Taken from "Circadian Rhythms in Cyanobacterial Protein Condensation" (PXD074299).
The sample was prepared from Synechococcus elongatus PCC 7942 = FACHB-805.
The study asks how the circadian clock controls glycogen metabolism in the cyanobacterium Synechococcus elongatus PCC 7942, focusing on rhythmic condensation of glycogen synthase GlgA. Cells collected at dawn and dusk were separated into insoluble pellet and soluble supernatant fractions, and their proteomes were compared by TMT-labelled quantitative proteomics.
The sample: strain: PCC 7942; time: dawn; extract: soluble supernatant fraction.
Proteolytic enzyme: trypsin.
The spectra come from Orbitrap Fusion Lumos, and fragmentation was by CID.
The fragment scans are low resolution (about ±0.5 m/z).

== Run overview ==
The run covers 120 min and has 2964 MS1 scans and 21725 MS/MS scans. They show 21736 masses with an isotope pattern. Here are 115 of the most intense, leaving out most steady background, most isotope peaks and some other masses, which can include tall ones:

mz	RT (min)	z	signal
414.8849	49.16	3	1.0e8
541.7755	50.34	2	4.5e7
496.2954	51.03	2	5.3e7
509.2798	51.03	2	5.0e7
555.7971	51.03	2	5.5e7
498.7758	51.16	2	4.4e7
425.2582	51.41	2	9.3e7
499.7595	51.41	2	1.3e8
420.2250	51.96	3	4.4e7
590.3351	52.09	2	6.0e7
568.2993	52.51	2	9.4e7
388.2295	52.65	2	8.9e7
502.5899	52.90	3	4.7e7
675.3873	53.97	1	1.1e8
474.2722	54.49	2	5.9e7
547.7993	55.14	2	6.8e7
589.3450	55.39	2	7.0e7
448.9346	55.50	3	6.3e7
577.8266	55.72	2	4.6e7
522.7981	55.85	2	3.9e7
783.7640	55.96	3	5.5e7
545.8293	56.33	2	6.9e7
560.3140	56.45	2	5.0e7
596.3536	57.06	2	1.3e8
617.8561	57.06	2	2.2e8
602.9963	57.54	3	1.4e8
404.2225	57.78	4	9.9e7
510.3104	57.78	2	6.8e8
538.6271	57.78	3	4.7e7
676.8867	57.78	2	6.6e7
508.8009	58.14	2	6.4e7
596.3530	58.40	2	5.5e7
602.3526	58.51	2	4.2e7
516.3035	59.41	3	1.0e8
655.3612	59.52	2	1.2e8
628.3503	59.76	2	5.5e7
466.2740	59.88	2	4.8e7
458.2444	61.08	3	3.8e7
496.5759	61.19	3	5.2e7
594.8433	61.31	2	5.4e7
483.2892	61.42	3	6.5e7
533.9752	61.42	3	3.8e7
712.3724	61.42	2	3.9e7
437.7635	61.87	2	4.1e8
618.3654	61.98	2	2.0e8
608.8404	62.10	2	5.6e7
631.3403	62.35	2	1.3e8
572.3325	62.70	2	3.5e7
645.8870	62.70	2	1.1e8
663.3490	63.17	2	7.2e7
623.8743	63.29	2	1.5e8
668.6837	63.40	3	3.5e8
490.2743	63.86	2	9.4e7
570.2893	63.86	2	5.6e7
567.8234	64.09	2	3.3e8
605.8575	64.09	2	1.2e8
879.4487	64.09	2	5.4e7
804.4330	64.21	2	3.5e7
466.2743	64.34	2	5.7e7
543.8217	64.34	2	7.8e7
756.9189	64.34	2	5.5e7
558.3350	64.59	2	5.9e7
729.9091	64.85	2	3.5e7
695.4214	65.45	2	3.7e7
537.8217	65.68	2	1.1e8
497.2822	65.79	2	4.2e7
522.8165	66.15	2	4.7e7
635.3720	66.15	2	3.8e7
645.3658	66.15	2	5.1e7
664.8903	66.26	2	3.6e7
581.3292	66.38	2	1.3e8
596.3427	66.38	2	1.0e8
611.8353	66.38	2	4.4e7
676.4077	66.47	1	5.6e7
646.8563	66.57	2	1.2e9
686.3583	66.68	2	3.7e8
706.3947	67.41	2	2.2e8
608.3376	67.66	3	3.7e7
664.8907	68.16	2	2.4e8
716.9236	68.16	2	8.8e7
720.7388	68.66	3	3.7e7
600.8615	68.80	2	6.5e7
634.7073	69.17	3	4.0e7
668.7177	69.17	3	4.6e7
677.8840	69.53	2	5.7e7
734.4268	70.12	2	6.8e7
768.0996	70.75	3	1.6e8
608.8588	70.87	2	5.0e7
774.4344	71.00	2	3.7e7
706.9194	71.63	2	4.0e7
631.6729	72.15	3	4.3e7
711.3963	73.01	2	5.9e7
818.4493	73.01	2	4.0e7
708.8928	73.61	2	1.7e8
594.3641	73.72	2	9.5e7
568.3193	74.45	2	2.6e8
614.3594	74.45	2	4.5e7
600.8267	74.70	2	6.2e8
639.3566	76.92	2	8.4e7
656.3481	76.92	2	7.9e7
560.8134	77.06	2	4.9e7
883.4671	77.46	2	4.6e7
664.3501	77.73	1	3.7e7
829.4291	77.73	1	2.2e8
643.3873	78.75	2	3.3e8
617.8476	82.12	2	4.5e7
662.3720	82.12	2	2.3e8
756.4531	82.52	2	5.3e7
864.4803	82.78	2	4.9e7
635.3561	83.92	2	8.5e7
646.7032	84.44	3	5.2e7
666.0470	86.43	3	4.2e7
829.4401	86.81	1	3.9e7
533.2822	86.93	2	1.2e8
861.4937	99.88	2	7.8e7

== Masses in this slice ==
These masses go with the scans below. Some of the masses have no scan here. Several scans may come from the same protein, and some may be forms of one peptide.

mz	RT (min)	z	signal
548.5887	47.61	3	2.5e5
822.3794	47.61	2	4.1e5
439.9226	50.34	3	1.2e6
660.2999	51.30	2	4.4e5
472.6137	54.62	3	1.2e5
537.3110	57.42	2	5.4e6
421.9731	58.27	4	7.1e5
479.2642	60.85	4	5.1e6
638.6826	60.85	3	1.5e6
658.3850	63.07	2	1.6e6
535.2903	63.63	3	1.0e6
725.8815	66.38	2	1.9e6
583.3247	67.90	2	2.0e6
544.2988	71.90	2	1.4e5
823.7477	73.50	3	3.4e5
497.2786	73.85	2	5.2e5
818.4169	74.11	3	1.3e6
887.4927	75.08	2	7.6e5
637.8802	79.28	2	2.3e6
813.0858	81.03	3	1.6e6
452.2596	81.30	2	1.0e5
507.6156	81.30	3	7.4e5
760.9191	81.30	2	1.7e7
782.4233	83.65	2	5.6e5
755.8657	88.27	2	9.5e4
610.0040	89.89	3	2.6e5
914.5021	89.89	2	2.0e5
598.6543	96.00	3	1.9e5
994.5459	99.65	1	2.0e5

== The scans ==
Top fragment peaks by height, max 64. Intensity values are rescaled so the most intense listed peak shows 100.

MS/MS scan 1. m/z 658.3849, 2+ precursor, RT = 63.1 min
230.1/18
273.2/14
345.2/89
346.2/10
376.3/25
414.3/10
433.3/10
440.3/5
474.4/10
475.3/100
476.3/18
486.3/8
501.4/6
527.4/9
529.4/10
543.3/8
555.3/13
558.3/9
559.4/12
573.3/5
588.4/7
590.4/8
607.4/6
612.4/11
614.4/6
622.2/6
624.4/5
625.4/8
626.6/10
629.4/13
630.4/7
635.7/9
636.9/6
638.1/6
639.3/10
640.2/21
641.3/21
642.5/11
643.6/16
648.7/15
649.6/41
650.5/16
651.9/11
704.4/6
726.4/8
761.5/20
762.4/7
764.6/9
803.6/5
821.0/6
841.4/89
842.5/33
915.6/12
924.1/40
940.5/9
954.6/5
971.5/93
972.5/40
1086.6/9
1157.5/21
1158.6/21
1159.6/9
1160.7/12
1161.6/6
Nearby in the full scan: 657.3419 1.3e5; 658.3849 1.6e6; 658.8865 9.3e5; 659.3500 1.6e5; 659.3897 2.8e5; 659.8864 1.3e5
Candidate: [TMT6plex]-DPLGNDVK[TMT6plex] (very strong, 99%)
From: Chlorophyll synthase (Synpcc7942_2084, Q31LF5)
Identified fragments: y2 at 475.3, y7 at 971.5, b1 at 345.2, b6 at 841.4, parent-H2O++ at 649.6, y7 M+1 at 972.5, b6 M+1 at 842.5, y1 at 376.3, y5 at 761.5, y2 M+1 at 476.3, b3 at 555.3, b4 at 612.4, a2 at 414.3, a3 at 527.4, b7 at 940.5, y3 at 590.4, b5 at 726.4, y7++ at 486.3, y5 M+1 at 762.4, y4 at 704.4, y3-NH3 at 573.3, y7-NH3 at 954.6

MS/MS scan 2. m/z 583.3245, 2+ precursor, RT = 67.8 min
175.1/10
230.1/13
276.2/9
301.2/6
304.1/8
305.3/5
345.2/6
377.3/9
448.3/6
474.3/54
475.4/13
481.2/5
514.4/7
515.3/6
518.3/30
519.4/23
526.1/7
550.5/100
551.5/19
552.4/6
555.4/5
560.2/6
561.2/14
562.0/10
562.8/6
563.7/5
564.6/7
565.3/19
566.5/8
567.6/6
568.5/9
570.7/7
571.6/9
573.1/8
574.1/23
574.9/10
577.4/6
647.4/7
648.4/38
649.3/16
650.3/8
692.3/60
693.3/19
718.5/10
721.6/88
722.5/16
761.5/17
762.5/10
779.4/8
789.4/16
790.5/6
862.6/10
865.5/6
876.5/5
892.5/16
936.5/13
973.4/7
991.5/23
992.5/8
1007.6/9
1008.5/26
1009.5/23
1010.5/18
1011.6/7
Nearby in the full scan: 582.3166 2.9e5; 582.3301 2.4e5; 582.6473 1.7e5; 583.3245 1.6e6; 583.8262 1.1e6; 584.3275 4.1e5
Candidate: [TMT6plex]-FAAELTER (very strong, 99%)
From: Phosphoadenosine 5'-phosphosulfate reductase (cysH, Q55309)
Identified fragments: b4 at 648.4, y4 at 518.3, b3 at 519.4, b7 at 991.5, b5 at 761.5, b4 M+1 at 649.3, y7 at 789.4, y6 at 718.5, b6 at 862.6, b5 M+1 at 762.5, y1 at 175.1, b1 at 377.3, b7 M+1 at 992.5, y2 at 304.1, y5 at 647.4, y7 M+1 at 790.5, b2 at 448.3

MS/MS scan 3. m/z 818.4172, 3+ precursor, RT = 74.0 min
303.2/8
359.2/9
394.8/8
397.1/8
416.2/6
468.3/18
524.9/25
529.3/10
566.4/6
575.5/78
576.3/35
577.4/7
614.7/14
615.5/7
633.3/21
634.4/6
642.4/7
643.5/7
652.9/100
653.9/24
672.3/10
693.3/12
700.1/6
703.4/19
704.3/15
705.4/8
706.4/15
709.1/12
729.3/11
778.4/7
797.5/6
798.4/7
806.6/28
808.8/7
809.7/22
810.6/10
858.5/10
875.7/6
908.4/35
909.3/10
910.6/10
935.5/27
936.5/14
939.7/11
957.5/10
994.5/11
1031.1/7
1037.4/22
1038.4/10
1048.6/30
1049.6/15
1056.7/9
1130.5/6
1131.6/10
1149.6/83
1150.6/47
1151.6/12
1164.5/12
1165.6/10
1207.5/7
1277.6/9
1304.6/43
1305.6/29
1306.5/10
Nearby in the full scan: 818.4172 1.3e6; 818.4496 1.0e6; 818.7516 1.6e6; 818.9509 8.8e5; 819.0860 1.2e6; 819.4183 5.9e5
Candidate: [TMT6plex]-AYGATLELTPGIEGM[Oxidation]AGC[Carbamidomethyl]IQR (very strong, 99%)
From: Cysteine synthase (Synpcc7942_1466, Q31N73)
Identified fragments: y12++ at 652.9, b9 at 1149.6, b9++ or y10++ at 575.5, y12 at 1304.6, y4 at 576.3, y8 at 908.4, b8 at 1048.6, y12 M+1 at 1305.6, b6 at 806.6, b7 at 935.5, b8++ at 524.9, y9 at 1037.4, y5 at 633.3, y13++ at 703.4, b7++ at 468.3, y6 at 704.3, b8 M+1 at 1049.6, b7 M+1 at 936.5, b5 at 693.3, b12++ at 709.1, b17++ at 939.7, y8 M+1 at 909.3, y9 M+1 at 1038.4, y2 at 303.2, y6 M+1 at 705.4, y11 at 1207.5, a6 at 778.4, y4 M+1 at 577.4, b15++ at 875.7, y3 at 416.2, y5 M+1 at 634.4

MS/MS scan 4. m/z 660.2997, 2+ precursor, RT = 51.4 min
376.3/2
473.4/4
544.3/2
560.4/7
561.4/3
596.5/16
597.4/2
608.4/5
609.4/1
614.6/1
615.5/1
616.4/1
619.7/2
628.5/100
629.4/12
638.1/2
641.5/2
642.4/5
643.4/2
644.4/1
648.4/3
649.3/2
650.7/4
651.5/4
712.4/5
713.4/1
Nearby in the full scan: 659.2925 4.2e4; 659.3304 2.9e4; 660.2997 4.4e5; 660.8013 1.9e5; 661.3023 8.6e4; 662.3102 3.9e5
Candidate: [TMT6plex]-M[Oxidation]GYDSAM[Oxidation]QR (strong, 90%)
From: Nuclear transport factor 2 family protein (Synpcc7942_2311, Q31KS8)
Identified fragments: y5 at 608.4, b4 at 712.4, parent-H2O++ at 651.5, y5 M+1 at 609.4, b4 M+1 at 713.4

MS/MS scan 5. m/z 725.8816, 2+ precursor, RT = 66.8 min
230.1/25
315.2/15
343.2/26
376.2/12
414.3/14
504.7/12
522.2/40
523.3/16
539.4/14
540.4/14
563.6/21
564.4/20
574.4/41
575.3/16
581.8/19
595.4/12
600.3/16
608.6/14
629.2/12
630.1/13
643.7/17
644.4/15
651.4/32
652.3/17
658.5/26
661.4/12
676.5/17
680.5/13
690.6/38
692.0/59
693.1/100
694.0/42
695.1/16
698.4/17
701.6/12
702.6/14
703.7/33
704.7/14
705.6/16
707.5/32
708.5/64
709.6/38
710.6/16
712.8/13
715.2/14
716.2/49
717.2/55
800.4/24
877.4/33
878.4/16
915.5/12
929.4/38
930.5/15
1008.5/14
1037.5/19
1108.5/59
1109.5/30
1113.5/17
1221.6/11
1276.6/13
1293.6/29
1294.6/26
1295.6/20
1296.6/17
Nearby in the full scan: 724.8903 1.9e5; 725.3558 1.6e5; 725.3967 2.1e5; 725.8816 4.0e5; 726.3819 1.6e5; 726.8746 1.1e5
Candidate: [TMT6plex]-IAC[Carbamidomethyl]PEEIAYR (very strong, 99%)
From: Glucose-1-phosphate thymidylyltransferase (Synpcc7942_2101, Q31LD8)
Identified fragments: y9 at 1108.5, parent-H2O++ at 717.2, b3 at 574.4, y4 at 522.2, b6 at 929.4, y7 at 877.4, y5 at 651.4, y9 M+1 at 1109.5, b1 at 343.2, b5 at 800.4, y8 at 1037.5, y5 M+1 at 652.3, b8 at 1113.5, y4 M+1 at 523.3, y7 M+1 at 878.4, b3 M+1 at 575.3, b6 M+1 at 930.5, a1 at 315.2, b2 at 414.3, b9 at 1276.6

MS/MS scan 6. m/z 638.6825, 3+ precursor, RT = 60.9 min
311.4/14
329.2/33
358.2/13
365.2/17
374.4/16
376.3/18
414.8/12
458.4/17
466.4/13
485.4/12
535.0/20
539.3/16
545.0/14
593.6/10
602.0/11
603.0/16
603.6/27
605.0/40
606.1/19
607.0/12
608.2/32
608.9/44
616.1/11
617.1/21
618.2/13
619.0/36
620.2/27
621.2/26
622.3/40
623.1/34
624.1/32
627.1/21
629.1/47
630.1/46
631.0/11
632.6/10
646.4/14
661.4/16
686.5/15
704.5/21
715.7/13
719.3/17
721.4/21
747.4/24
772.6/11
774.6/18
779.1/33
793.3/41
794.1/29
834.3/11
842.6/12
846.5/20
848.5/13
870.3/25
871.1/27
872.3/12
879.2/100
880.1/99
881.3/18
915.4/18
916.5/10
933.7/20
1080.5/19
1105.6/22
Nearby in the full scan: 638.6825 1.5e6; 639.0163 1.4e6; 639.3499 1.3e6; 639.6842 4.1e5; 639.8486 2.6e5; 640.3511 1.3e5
Candidate: [TMT6plex]-QC[Carbamidomethyl]QTVSFIVHRPGR (very strong, 99%)
From: Ribulose bisphosphate carboxylase small subunit (cbbS, Q31NB2)
Identified fragments: b11++ at 793.3, y5 at 622.3, y13++ at 779.1, y3 at 329.2, b4 at 747.4, y6 at 721.4, y9++ at 535.0, b5 at 846.5, b6 at 933.7, b7 at 1080.5, b3 at 646.4, b1 at 358.2, b10++ at 715.7, y4 at 485.4

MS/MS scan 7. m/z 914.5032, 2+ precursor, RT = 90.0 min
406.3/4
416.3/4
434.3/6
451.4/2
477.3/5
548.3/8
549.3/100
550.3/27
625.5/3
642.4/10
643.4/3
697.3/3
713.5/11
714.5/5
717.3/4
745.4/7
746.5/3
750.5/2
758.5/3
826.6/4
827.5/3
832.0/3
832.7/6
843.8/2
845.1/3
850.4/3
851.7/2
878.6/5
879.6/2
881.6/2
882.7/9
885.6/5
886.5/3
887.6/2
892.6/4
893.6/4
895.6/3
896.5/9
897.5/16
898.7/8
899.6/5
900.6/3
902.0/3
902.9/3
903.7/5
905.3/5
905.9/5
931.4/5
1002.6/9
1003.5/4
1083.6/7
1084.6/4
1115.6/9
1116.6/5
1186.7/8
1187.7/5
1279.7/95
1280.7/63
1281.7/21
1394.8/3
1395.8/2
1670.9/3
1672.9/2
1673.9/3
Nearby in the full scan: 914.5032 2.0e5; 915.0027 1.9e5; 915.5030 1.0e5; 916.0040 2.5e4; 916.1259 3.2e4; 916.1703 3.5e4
Candidate: [TMT6plex]-GFDPVWAIAPELQR (very strong, 99%)
From: Methyltransferase type 11 domain-containing protein (Synpcc7942_1748, Q31ME1)
Identified fragments: b3 at 549.3, y11 at 1279.7, y11 M+1 at 1280.7, b3 M+1 at 550.3, y8 at 897.5, y6 at 713.5, y5 at 642.4, b8 at 1115.6, b7 at 1002.6, y8 M+1 at 898.7, b9 at 1186.7, y9 at 1083.6, b5 at 745.4, b2 at 434.3, b8 M+1 at 1116.6, y6 M+1 at 714.5, b6 at 931.4, b9 M+1 at 1187.7, y7 at 826.6, b7 M+1 at 1003.5, y9 M+1 at 1084.6, a2 at 406.3, y5 M+1 at 643.4, b5 M+1 at 746.5, y7 M+1 at 827.5

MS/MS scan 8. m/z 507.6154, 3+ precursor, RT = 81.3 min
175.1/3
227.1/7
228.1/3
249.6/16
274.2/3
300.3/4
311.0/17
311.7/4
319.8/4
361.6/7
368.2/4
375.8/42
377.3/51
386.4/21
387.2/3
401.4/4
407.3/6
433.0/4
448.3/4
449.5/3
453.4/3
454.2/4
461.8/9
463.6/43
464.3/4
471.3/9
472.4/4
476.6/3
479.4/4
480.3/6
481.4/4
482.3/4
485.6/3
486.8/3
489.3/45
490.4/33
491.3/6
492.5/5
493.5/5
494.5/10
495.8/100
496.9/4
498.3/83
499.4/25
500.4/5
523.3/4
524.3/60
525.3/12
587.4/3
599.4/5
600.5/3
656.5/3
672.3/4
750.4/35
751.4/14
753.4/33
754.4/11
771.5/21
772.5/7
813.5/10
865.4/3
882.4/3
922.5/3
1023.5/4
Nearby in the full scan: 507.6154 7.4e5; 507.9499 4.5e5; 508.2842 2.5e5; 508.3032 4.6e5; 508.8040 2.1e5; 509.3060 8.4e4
Candidate: [TMT6plex]-FFPEN[Deamidated]GTPILR (very strong, 99%)
From: Uncharacterized protein (Synpcc7942_2483, Q31KA6)
Identified fragments: y4 at 498.3, b2 at 524.3, b1 at 377.3, b4++ at 375.8, b4 at 750.4, y7++ at 386.4, y7 at 771.5, y4++ at 249.6, b4 M+1 at 751.4, b2 M+1 at 525.3, b6++ at 461.8, y7 M+1 at 772.5, y4-H2O at 480.3, y5 at 599.4, y5++ at 300.3, y3 at 401.4, b7 at 1023.5, b6 at 922.5, y1 at 175.1, y6 at 656.5, b5 at 865.4

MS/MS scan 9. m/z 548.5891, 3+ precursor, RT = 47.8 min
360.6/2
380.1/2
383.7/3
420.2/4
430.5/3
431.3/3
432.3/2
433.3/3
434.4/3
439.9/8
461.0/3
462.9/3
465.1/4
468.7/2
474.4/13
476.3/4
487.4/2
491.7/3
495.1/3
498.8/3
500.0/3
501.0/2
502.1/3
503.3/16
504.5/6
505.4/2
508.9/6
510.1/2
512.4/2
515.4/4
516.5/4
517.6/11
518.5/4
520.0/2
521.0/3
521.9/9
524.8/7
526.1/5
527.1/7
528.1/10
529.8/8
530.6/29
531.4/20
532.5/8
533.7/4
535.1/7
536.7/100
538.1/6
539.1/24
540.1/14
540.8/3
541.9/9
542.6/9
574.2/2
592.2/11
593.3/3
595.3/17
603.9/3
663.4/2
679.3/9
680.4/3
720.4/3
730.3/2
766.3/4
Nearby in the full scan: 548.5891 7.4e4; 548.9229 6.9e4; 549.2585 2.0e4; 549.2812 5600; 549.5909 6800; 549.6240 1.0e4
Candidate: [TMT6plex]-M[Oxidation]QGGTGTSSGDTSGR (very strong, 99%)
From: Uncharacterized protein (Synpcc7942_2483, Q31KA6)
Identified fragments: b8-H2O++ at 474.4, y6 at 592.2, parent-H2O+++ at 542.6, y7 at 679.3, y12++ at 541.9, y8 at 766.3, y4 at 420.2, y7 M+1 at 680.4, b5 at 720.4, y6 M+1 at 593.3

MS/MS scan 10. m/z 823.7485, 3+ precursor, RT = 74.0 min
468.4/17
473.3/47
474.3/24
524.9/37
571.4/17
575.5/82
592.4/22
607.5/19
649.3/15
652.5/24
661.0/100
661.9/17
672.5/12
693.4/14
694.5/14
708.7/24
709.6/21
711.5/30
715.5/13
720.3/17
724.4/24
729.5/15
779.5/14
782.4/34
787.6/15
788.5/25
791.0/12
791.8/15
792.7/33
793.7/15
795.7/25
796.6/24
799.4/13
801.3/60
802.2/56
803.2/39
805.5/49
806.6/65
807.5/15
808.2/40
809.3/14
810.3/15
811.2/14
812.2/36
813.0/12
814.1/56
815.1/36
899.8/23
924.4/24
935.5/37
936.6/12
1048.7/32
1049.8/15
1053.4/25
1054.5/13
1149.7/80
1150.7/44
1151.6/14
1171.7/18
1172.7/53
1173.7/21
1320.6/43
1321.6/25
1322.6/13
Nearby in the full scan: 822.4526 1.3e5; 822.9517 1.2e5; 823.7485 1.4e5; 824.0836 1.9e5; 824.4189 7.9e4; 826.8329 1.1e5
Candidate: [TMT6plex]-AYGATLELTPGIEGM[Dioxidation]AGC[Carbamidomethyl]IQR (very weak, 35%)
From: Cysteine synthase (Synpcc7942_1466, Q31N73), if the peptide is right
Identified fragments: y12++ at 661.0, b9 at 1149.7, b6 at 806.6, b9 M+1 at 1150.7, y12 at 1320.6, b7 at 935.5, b8 at 1048.7, y13++ at 711.5, y12 M+1 at 1321.6, y9 at 1053.4, b6-H2O at 788.5, y8 at 924.4, b4 at 592.4, b8 M+1 at 1049.8, b6 M+1 at 807.5, b5 at 693.4, y9 M+1 at 1054.5, b7 M+1 at 936.6

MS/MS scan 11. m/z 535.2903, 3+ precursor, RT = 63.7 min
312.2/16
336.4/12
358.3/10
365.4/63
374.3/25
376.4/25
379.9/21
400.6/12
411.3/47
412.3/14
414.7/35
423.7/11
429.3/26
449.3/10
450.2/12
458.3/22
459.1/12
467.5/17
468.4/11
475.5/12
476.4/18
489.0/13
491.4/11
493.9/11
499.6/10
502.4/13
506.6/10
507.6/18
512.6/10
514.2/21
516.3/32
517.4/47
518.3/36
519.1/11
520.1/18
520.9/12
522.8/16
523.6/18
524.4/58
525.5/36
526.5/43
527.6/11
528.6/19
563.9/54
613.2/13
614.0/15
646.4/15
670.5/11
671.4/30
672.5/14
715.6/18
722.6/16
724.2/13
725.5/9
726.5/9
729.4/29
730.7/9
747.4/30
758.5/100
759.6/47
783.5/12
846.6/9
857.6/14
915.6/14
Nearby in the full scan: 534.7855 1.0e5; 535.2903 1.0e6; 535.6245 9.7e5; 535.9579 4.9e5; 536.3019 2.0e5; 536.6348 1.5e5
Against scan 6, this peptide measures about 310.18 Da lighter. Recurring here: scan 6's b1, b3, b4, b5 and b10++. Moved by the same mass, divided by the ion's charge: that scan's y5 to 312.2 (y2 here), y6 to 411.3 (y3 here), y9++ to 379.9 (y6++ here).
Candidate: [TMT6plex]-QC[Carbamidomethyl]QTVSFIVHR (very strong, 99%)
From: Ribulose bisphosphate carboxylase small subunit (cbbS, Q31NB2)
Identified fragments: y6 at 758.5, y4 at 524.4, y6 M+1 at 759.6, y3 at 411.3, b4 at 747.4, y5 at 671.4, b4-H2O at 729.4, y7++ at 429.3, y6++ at 379.9, b10++ at 715.6, b6++ at 467.5, y2 at 312.2, b3 at 646.4, y5 M+1 at 672.5, y7 at 857.6, y3 M+1 at 412.3, b6-H2O at 915.6, y5++ at 336.4, b1 at 358.3, b5 at 846.6

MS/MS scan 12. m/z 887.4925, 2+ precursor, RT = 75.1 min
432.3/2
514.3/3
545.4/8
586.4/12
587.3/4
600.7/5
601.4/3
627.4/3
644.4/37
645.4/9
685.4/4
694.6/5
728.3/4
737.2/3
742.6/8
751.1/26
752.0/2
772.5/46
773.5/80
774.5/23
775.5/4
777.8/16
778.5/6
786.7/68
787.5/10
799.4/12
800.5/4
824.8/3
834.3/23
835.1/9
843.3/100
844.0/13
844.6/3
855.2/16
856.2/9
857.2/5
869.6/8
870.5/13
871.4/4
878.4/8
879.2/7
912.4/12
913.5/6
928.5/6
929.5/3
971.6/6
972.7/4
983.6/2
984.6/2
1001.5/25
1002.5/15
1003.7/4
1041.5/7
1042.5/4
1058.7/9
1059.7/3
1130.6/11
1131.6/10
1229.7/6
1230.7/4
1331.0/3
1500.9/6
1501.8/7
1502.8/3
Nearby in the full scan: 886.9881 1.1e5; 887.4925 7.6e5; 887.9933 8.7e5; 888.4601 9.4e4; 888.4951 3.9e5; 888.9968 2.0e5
Candidate: [TMT6plex]-TTLVEPTSGNTGIALA (very strong, 99%)
From: Cysteine synthase (Synpcc7942_1466, Q31N73)
Identified fragments: b5 at 773.5, b4 at 644.4, y11 at 1001.5, b5 M+1 at 774.5, y11 M+1 at 1002.5, b6 at 870.5, y12 at 1130.6, y12 M+1 at 1131.6, b8 at 1058.7, b4 M+1 at 645.4, parent-H2O++ at 878.4, b7 at 971.6, b13 at 1500.9, b6 M+1 at 871.4, b7 M+1 at 972.7, b4-NH3 at 627.4, b8 M+1 at 1059.7, b2 at 432.3, y11-H2O at 983.6

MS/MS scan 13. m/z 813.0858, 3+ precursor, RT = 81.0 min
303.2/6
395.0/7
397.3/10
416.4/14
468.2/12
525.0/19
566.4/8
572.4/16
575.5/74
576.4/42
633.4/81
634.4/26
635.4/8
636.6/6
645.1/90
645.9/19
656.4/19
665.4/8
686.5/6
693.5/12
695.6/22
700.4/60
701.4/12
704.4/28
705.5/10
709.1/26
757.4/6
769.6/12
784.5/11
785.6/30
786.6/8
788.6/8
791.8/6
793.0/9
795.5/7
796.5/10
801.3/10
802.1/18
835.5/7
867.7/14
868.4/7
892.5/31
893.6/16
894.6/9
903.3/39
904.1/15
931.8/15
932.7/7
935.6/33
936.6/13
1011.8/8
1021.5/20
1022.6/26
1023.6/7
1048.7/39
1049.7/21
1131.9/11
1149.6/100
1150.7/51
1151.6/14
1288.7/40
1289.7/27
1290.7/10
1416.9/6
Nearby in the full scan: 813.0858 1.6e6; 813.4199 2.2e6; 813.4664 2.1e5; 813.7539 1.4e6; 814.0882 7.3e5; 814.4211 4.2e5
Compared with scan 3, this peptide measures about 15.99 Da lighter. Shared peaks include scan 3's b8++, b9, b12++, y2, y3, y4, y5 and y6. Moved by the same mass, divided by the ion's charge: that scan's b15++ to 867.7, b17++ to 931.8, y8 to 892.5, y9 to 1021.5, y12 to 1288.7.
Candidate: [TMT6plex]-AYGATLELTPGIEGMAGC[Carbamidomethyl]IQR (very strong, 99%)
From: Cysteine synthase (Synpcc7942_1466, Q31N73)
Identified fragments: b9 at 1149.6, y12++ at 645.1, y5 at 633.4, b9++ at 575.5, b9 M+1 at 1150.7, y4 at 576.4, y12 at 1288.7, b8 at 1048.7, b16++ at 903.3, b7 at 935.6, y8 at 892.5, y6 at 704.4, y12 M+1 at 1289.7, b12++ at 709.1, y5 M+1 at 634.4, y13++ at 695.6, b8 M+1 at 1049.7, y9 at 1021.5, b8++ at 525.0, b14++ at 802.1, y8 M+1 at 893.6, b17++ at 931.8, y3 at 416.4, b15++ at 867.7, b7 M+1 at 936.6, b5 at 693.5, y6 M+1 at 705.5, b14-H2O++ at 793.0, a5 at 665.4, b18++ at 1011.8, y7 at 835.5, y2 at 303.2, b12 at 1416.9

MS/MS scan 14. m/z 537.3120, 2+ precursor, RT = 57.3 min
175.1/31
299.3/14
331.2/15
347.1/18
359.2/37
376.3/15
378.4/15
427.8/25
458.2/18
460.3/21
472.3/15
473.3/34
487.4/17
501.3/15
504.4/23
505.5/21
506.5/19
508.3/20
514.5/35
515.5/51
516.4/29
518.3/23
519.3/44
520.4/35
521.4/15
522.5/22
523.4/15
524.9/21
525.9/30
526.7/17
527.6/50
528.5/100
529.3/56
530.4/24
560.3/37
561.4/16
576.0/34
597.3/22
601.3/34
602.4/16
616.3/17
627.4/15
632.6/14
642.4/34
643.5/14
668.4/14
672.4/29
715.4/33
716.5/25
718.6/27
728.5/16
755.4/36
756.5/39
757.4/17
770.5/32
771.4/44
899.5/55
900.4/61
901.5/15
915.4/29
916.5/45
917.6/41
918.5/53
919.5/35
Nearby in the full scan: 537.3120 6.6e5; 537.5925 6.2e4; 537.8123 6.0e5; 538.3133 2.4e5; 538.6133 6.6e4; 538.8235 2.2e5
Candidate: [TMT6plex]-ELEAVQR (moderate, 80%)
From: Protein translocase subunit SecD (secD, Q31RZ5), if the peptide is right
Identified fragments: parent-H2O++ at 528.5, b6 at 899.5, b5 at 771.4, b1 at 359.2, y4 at 473.3, b3 at 601.3, y6 at 715.4, y1 at 175.1, b4 at 672.4, b2 at 472.3, a1 at 331.2

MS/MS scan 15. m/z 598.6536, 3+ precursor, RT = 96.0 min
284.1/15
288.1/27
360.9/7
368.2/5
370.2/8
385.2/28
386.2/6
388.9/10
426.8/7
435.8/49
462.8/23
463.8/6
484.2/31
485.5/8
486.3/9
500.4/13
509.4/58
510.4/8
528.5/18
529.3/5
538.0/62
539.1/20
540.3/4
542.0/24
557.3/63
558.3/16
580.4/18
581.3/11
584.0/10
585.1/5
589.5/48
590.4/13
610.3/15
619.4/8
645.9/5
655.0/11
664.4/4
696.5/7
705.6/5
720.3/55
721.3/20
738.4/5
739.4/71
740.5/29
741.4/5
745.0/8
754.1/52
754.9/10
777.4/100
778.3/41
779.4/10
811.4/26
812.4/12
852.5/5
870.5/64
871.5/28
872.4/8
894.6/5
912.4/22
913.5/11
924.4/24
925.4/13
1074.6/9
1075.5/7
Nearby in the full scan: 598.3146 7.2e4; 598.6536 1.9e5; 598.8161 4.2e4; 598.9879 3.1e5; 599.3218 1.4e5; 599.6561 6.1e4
Candidate: unknown

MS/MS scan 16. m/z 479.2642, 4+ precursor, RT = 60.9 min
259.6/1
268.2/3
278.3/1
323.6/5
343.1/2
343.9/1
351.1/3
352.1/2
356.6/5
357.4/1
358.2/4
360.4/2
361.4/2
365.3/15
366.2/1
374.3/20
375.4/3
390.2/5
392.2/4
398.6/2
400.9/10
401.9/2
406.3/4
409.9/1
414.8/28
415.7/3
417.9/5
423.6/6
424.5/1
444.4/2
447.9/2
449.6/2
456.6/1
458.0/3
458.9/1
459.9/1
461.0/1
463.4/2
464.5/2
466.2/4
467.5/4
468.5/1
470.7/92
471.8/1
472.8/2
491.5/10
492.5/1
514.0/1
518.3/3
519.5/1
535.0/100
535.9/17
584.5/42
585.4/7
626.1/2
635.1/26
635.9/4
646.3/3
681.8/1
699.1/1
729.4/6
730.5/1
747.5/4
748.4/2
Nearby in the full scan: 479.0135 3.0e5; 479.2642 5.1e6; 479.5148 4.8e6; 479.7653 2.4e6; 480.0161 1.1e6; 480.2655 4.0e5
Same neutral mass as scan 6, in a different charge state and at about the same time. Recurring here: that scan's b1, b3, b4 and y9++.
Candidate: [TMT6plex]-QC[Carbamidomethyl]QTVSFIVHRPGR (very strong, 99%)
From: Ribulose bisphosphate carboxylase small subunit (cbbS, Q31NB2)
Identified fragments: y9++ at 535.0, y10++ at 584.5, y11++ at 635.1, b4++ at 374.3, y8++ at 491.5, b4-H2O at 729.4, b4 at 747.5, b1 at 358.2, b2 at 518.3, b3 at 646.3, b4 M+1 at 748.4, b4-H2O M+1 at 730.5

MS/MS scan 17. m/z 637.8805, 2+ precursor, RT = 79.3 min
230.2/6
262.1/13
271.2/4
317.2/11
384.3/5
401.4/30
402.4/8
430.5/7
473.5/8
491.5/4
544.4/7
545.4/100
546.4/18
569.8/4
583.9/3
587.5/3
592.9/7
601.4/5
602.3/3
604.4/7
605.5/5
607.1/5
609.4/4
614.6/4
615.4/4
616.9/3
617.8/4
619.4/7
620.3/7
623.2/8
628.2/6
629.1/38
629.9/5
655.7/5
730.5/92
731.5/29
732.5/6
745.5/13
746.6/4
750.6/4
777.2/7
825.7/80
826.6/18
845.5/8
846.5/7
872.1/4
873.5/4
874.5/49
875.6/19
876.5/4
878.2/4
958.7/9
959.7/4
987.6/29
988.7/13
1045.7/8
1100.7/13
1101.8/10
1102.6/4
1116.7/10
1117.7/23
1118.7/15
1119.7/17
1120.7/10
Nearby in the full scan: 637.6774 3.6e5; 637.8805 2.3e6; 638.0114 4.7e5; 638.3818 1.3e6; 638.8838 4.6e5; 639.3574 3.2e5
Candidate: [TMT6plex]-SLDSLELLR (very strong, 99%)
From: WYL domain-containing protein (Synpcc7942_2278, Q31KW1)
Identified fragments: b3 at 545.4, y6 at 730.5, b6 at 874.5, parent-H2O++ at 629.1, y3 at 401.4, b7 at 987.6, y6 M+1 at 731.5, b6 M+1 at 875.6, b3 M+1 at 546.4, b7 M+1 at 988.7, b8 at 1100.7, b5 at 745.5, b1 at 317.2, b8 M+1 at 1101.8, y8 at 958.7, y7 at 845.5, a4 at 604.4, y3-NH3 at 384.3, b5 M+1 at 746.6, y2-NH3 at 271.2

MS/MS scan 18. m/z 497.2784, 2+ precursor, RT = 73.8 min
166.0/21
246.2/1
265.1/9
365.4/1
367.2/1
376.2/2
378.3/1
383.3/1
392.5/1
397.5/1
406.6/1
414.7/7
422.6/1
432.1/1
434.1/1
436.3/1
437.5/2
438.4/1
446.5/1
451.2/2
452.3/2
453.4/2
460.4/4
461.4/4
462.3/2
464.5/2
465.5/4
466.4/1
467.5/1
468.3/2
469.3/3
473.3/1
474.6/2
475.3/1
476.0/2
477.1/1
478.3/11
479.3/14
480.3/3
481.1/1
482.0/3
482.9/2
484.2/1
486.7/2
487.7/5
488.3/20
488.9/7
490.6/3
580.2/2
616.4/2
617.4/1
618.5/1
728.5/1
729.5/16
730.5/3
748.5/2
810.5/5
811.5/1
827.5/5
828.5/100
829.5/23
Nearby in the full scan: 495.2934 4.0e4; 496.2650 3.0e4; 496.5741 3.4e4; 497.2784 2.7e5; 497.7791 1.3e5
Candidate: [TMT6plex]-ALSDLVM[Oxidation] (strong, 90%)
From: Sulfate adenylyltransferase (sat, Q31RJ2)
Identified fragments: b6 at 828.5, b6 M+1 at 829.5, y1 at 166.0, parent-H2O++ at 488.3, b5 at 729.5, y2 at 265.1, b6-H2O at 810.5, b5 M+1 at 730.5, b4 at 616.4, b6-H2O M+1 at 811.5, b4 M+1 at 617.4

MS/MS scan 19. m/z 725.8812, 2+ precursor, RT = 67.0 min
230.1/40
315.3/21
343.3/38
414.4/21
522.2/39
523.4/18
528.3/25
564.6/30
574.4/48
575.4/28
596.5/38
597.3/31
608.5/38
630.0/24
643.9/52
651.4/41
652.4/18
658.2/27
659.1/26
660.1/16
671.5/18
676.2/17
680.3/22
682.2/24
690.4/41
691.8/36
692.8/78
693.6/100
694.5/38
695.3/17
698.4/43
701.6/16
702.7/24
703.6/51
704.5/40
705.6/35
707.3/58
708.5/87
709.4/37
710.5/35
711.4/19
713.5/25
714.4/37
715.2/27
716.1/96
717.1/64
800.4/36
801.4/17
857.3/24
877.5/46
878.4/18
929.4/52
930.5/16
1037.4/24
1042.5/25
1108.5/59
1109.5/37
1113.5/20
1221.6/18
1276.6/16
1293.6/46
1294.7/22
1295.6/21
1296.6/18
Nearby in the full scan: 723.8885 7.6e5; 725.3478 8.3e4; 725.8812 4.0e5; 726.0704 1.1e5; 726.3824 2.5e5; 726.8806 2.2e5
Same precursor as scan 5 and at about the same time. Recurring here: scan 5's b6, b8, b9, y4, y5, y7, y8 and y9.
Candidate: [TMT6plex]-IAC[Carbamidomethyl]PEEIAYR (very strong, 99%)
From: Glucose-1-phosphate thymidylyltransferase (Synpcc7942_2101, Q31LD8)
Identified fragments: y9 at 1108.5, b6 at 929.4, b3 at 574.4, y7 at 877.5, y5 at 651.4, y4 at 522.2, b1 at 343.3, y9 M+1 at 1109.5, b5 at 800.4, b7 at 1042.5, y8 at 1037.4, a1 at 315.3, b2 at 414.4, b8 at 1113.5, y5 M+1 at 652.4, b4 at 671.5, y4 M+1 at 523.4, y7 M+1 at 878.4, b5 M+1 at 801.4, b9 at 1276.6, b6 M+1 at 930.5

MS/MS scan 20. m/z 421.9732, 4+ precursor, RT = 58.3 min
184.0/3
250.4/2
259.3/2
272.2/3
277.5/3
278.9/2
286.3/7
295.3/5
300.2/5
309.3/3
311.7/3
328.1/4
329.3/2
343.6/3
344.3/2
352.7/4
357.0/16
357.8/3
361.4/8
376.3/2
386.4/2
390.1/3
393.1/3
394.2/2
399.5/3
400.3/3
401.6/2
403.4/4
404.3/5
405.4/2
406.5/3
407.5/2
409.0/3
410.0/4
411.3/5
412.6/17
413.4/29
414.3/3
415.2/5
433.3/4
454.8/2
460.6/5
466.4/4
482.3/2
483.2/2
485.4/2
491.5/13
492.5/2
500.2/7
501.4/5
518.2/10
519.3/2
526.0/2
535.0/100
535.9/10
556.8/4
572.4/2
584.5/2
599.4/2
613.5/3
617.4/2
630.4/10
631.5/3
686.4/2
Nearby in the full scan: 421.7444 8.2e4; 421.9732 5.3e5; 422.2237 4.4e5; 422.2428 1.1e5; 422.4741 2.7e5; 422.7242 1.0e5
Against scan 16, this peptide measures about 229.16 Da lighter. The peaks in common include scan 16's y8++ and y9++. Moved by the same mass: that scan's b4 to 518.2.
Candidate: QC[Carbamidomethyl]QTVSFIVHRPGR (very strong, 99%)
From: Ribulose bisphosphate carboxylase small subunit (cbbS, Q31NB2)
Identified fragments: y9++ at 535.0, y9+++ at 357.0, y8++ at 491.5, b4 at 518.2, b4 M+1 at 519.3

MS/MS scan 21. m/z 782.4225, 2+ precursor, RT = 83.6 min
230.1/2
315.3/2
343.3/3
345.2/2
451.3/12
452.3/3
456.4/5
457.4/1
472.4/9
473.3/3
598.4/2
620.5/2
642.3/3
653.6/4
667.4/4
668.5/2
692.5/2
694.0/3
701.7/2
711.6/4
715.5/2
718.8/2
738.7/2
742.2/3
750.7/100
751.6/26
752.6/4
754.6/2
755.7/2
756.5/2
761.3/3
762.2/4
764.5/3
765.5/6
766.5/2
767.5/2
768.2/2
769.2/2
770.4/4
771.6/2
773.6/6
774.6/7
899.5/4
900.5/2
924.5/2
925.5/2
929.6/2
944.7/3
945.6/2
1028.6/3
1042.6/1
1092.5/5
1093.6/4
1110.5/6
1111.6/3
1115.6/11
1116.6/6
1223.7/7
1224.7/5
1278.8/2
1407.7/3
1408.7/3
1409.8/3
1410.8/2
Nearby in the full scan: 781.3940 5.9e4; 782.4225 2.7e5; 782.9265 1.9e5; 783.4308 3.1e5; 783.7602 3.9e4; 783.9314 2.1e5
Candidate: [TMT6plex]-DM[Oxidation]QPLFDAILR (strong, 90%)
From: Large ribosomal subunit assembly factor BipA (bipA, Q31N14)
Identified fragments: y4 at 472.4, parent-H2O++ at 773.6, b7 at 1092.5, b7 M+1 at 1093.6, y4 M+1 at 473.3, y8 at 944.7, b3 at 620.5, y8 M+1 at 945.6

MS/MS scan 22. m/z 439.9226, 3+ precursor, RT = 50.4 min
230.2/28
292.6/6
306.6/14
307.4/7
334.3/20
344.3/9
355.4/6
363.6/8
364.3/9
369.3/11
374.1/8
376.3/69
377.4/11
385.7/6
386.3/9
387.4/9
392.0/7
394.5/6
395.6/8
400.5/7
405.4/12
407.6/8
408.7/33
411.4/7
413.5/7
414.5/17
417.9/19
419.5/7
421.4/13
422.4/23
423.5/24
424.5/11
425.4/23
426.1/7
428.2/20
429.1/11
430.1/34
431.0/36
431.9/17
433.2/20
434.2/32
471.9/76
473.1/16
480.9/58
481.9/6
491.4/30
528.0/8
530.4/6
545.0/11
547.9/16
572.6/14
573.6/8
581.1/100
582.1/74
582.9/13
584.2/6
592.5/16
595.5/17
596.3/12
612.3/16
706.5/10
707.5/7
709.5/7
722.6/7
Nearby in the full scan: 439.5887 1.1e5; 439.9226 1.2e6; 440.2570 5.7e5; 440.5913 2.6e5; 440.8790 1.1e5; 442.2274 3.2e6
Candidate: [TMT6plex]-RPENTDK[TMT6plex] (very strong, 99%)
From: Cysteine synthase (Synpcc7942_1466, Q31N73)
Identified fragments: b6++ at 471.9, y1 at 376.3, parent-H2O+++ at 434.2, y2 at 491.4, b5++ at 414.5, b3 at 612.3, y3 at 592.5, y1 M+1 at 377.4, y4 at 706.5, b1 at 386.3

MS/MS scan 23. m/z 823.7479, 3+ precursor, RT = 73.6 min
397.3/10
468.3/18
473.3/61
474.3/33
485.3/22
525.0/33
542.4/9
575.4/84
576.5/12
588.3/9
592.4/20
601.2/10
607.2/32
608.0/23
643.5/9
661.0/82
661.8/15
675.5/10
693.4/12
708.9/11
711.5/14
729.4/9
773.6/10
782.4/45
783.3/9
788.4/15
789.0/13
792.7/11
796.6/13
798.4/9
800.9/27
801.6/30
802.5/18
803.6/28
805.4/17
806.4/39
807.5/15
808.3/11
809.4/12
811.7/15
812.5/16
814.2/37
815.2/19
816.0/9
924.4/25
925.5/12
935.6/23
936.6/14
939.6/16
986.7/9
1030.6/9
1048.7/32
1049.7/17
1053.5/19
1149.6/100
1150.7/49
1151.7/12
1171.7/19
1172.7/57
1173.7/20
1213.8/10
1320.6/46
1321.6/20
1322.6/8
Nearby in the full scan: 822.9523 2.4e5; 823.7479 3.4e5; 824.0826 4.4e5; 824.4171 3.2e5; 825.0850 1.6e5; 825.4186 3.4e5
Candidate: [TMT6plex]-AYGATLELTPGIEGM[Dioxidation]AGC[Carbamidomethyl]IQR (very weak, 35%)
From: Cysteine synthase (Synpcc7942_1466, Q31N73), if the peptide is right
Identified fragments: b9 at 1149.6, y12++ at 661.0, b9 M+1 at 1150.7, y12 at 1320.6, b6 at 806.4, b8++ at 525.0, b8 at 1048.7, y8 at 924.4, b7 at 935.6, y12 M+1 at 1321.6, b4 at 592.4, y9 at 1053.5, b8 M+1 at 1049.7, y17++ at 939.6, b6 M+1 at 807.5, y13++ at 711.5, b7 M+1 at 936.6, b5 at 693.4, y8 M+1 at 925.5, b12++ at 708.9, b13++ at 773.6, b11-H2O++ at 643.5, b8-H2O at 1030.6

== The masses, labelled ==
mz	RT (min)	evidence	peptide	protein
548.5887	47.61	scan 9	[TMT6plex]-M[Oxidation]QGGTGTSSGDTSGR	Uncharacterized protein (Q31KA6)
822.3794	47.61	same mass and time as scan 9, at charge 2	[TMT6plex]-M[Oxidation]QGGTGTSSGDTSGR	Uncharacterized protein (Q31KA6)
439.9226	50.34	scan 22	[TMT6plex]-RPENTDK[TMT6plex]	Cysteine synthase (Q31N73)
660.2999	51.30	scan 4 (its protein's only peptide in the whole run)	[TMT6plex]-M[Oxidation]GYDSAM[Oxidation]QR	Nuclear transport factor 2 family protein (Q31KS8) (rests on one peptide)
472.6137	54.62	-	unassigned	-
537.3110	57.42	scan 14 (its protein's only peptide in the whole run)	[TMT6plex]-ELEAVQR (uncertain)	secD, if the peptide is right (rests on one peptide)
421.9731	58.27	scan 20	QC[Carbamidomethyl]QTVSFIVHRPGR	cbbS
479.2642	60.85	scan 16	[TMT6plex]-QC[Carbamidomethyl]QTVSFIVHRPGR	cbbS
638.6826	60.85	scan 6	[TMT6plex]-QC[Carbamidomethyl]QTVSFIVHRPGR	cbbS
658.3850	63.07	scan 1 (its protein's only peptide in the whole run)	[TMT6plex]-DPLGNDVK[TMT6plex]	Chlorophyll synthase (Q31LF5) (rests on one peptide)
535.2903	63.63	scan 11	[TMT6plex]-QC[Carbamidomethyl]QTVSFIVHR	cbbS
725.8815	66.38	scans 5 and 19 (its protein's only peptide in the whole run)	[TMT6plex]-IAC[Carbamidomethyl]PEEIAYR	Glucose-1-phosphate thymidylyltransferase (Q31LD8) (rests on one peptide)
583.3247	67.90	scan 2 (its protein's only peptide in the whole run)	[TMT6plex]-FAAELTER	cysH (rests on one peptide)
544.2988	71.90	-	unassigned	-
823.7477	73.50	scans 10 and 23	[TMT6plex]-AYGATLELTPGIEGM[Dioxidation]AGC[Carbamidomethyl]IQR (only a guess)	Cysteine synthase (Q31N73), if the peptide is right
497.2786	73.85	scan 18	[TMT6plex]-ALSDLVM[Oxidation]	sat
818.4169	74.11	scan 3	[TMT6plex]-AYGATLELTPGIEGM[Oxidation]AGC[Carbamidomethyl]IQR	Cysteine synthase (Q31N73)
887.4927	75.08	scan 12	[TMT6plex]-TTLVEPTSGNTGIALA	Cysteine synthase (Q31N73)
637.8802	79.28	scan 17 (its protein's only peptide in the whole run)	[TMT6plex]-SLDSLELLR	WYL domain-containing protein (Q31KW1) (rests on one peptide)
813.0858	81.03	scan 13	[TMT6plex]-AYGATLELTPGIEGMAGC[Carbamidomethyl]IQR	Cysteine synthase (Q31N73)
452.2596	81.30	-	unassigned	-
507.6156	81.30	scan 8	[TMT6plex]-FFPEN[Deamidated]GTPILR	Uncharacterized protein (Q31KA6)
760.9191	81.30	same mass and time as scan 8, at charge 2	[TMT6plex]-FFPEN[Deamidated]GTPILR	Uncharacterized protein (Q31KA6)
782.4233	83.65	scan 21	[TMT6plex]-DM[Oxidation]QPLFDAILR	bipA
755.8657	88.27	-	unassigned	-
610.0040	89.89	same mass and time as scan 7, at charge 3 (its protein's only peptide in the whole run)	[TMT6plex]-GFDPVWAIAPELQR	Methyltransferase type 11 domain-containing protein (Q31ME1) (rests on one peptide)
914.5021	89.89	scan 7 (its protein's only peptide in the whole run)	[TMT6plex]-GFDPVWAIAPELQR	Methyltransferase type 11 domain-containing protein (Q31ME1) (rests on one peptide)
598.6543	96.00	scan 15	unassigned	-
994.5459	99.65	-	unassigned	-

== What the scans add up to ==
- Scans 3, 12, 13 and 22: 3 peptides of Cysteine synthase (Synpcc7942_1466, Q31N73). These scans cover residues 82-97, 125-145 and 297-303 of its 334 residues. Scans 10 and 23 may belong here too.
- Scans 6, 11, 16 and 20: 2 peptides of Ribulose bisphosphate carboxylase small subunit (cbbS, Q31NB2). These scans cover residues 97-110 of its 111 residues.
- Scans 8 and 9: 2 peptides of Uncharacterized protein (Synpcc7942_2483, Q31KA6). These scans cover residues 177-191 and 199-209 of its 494 residues.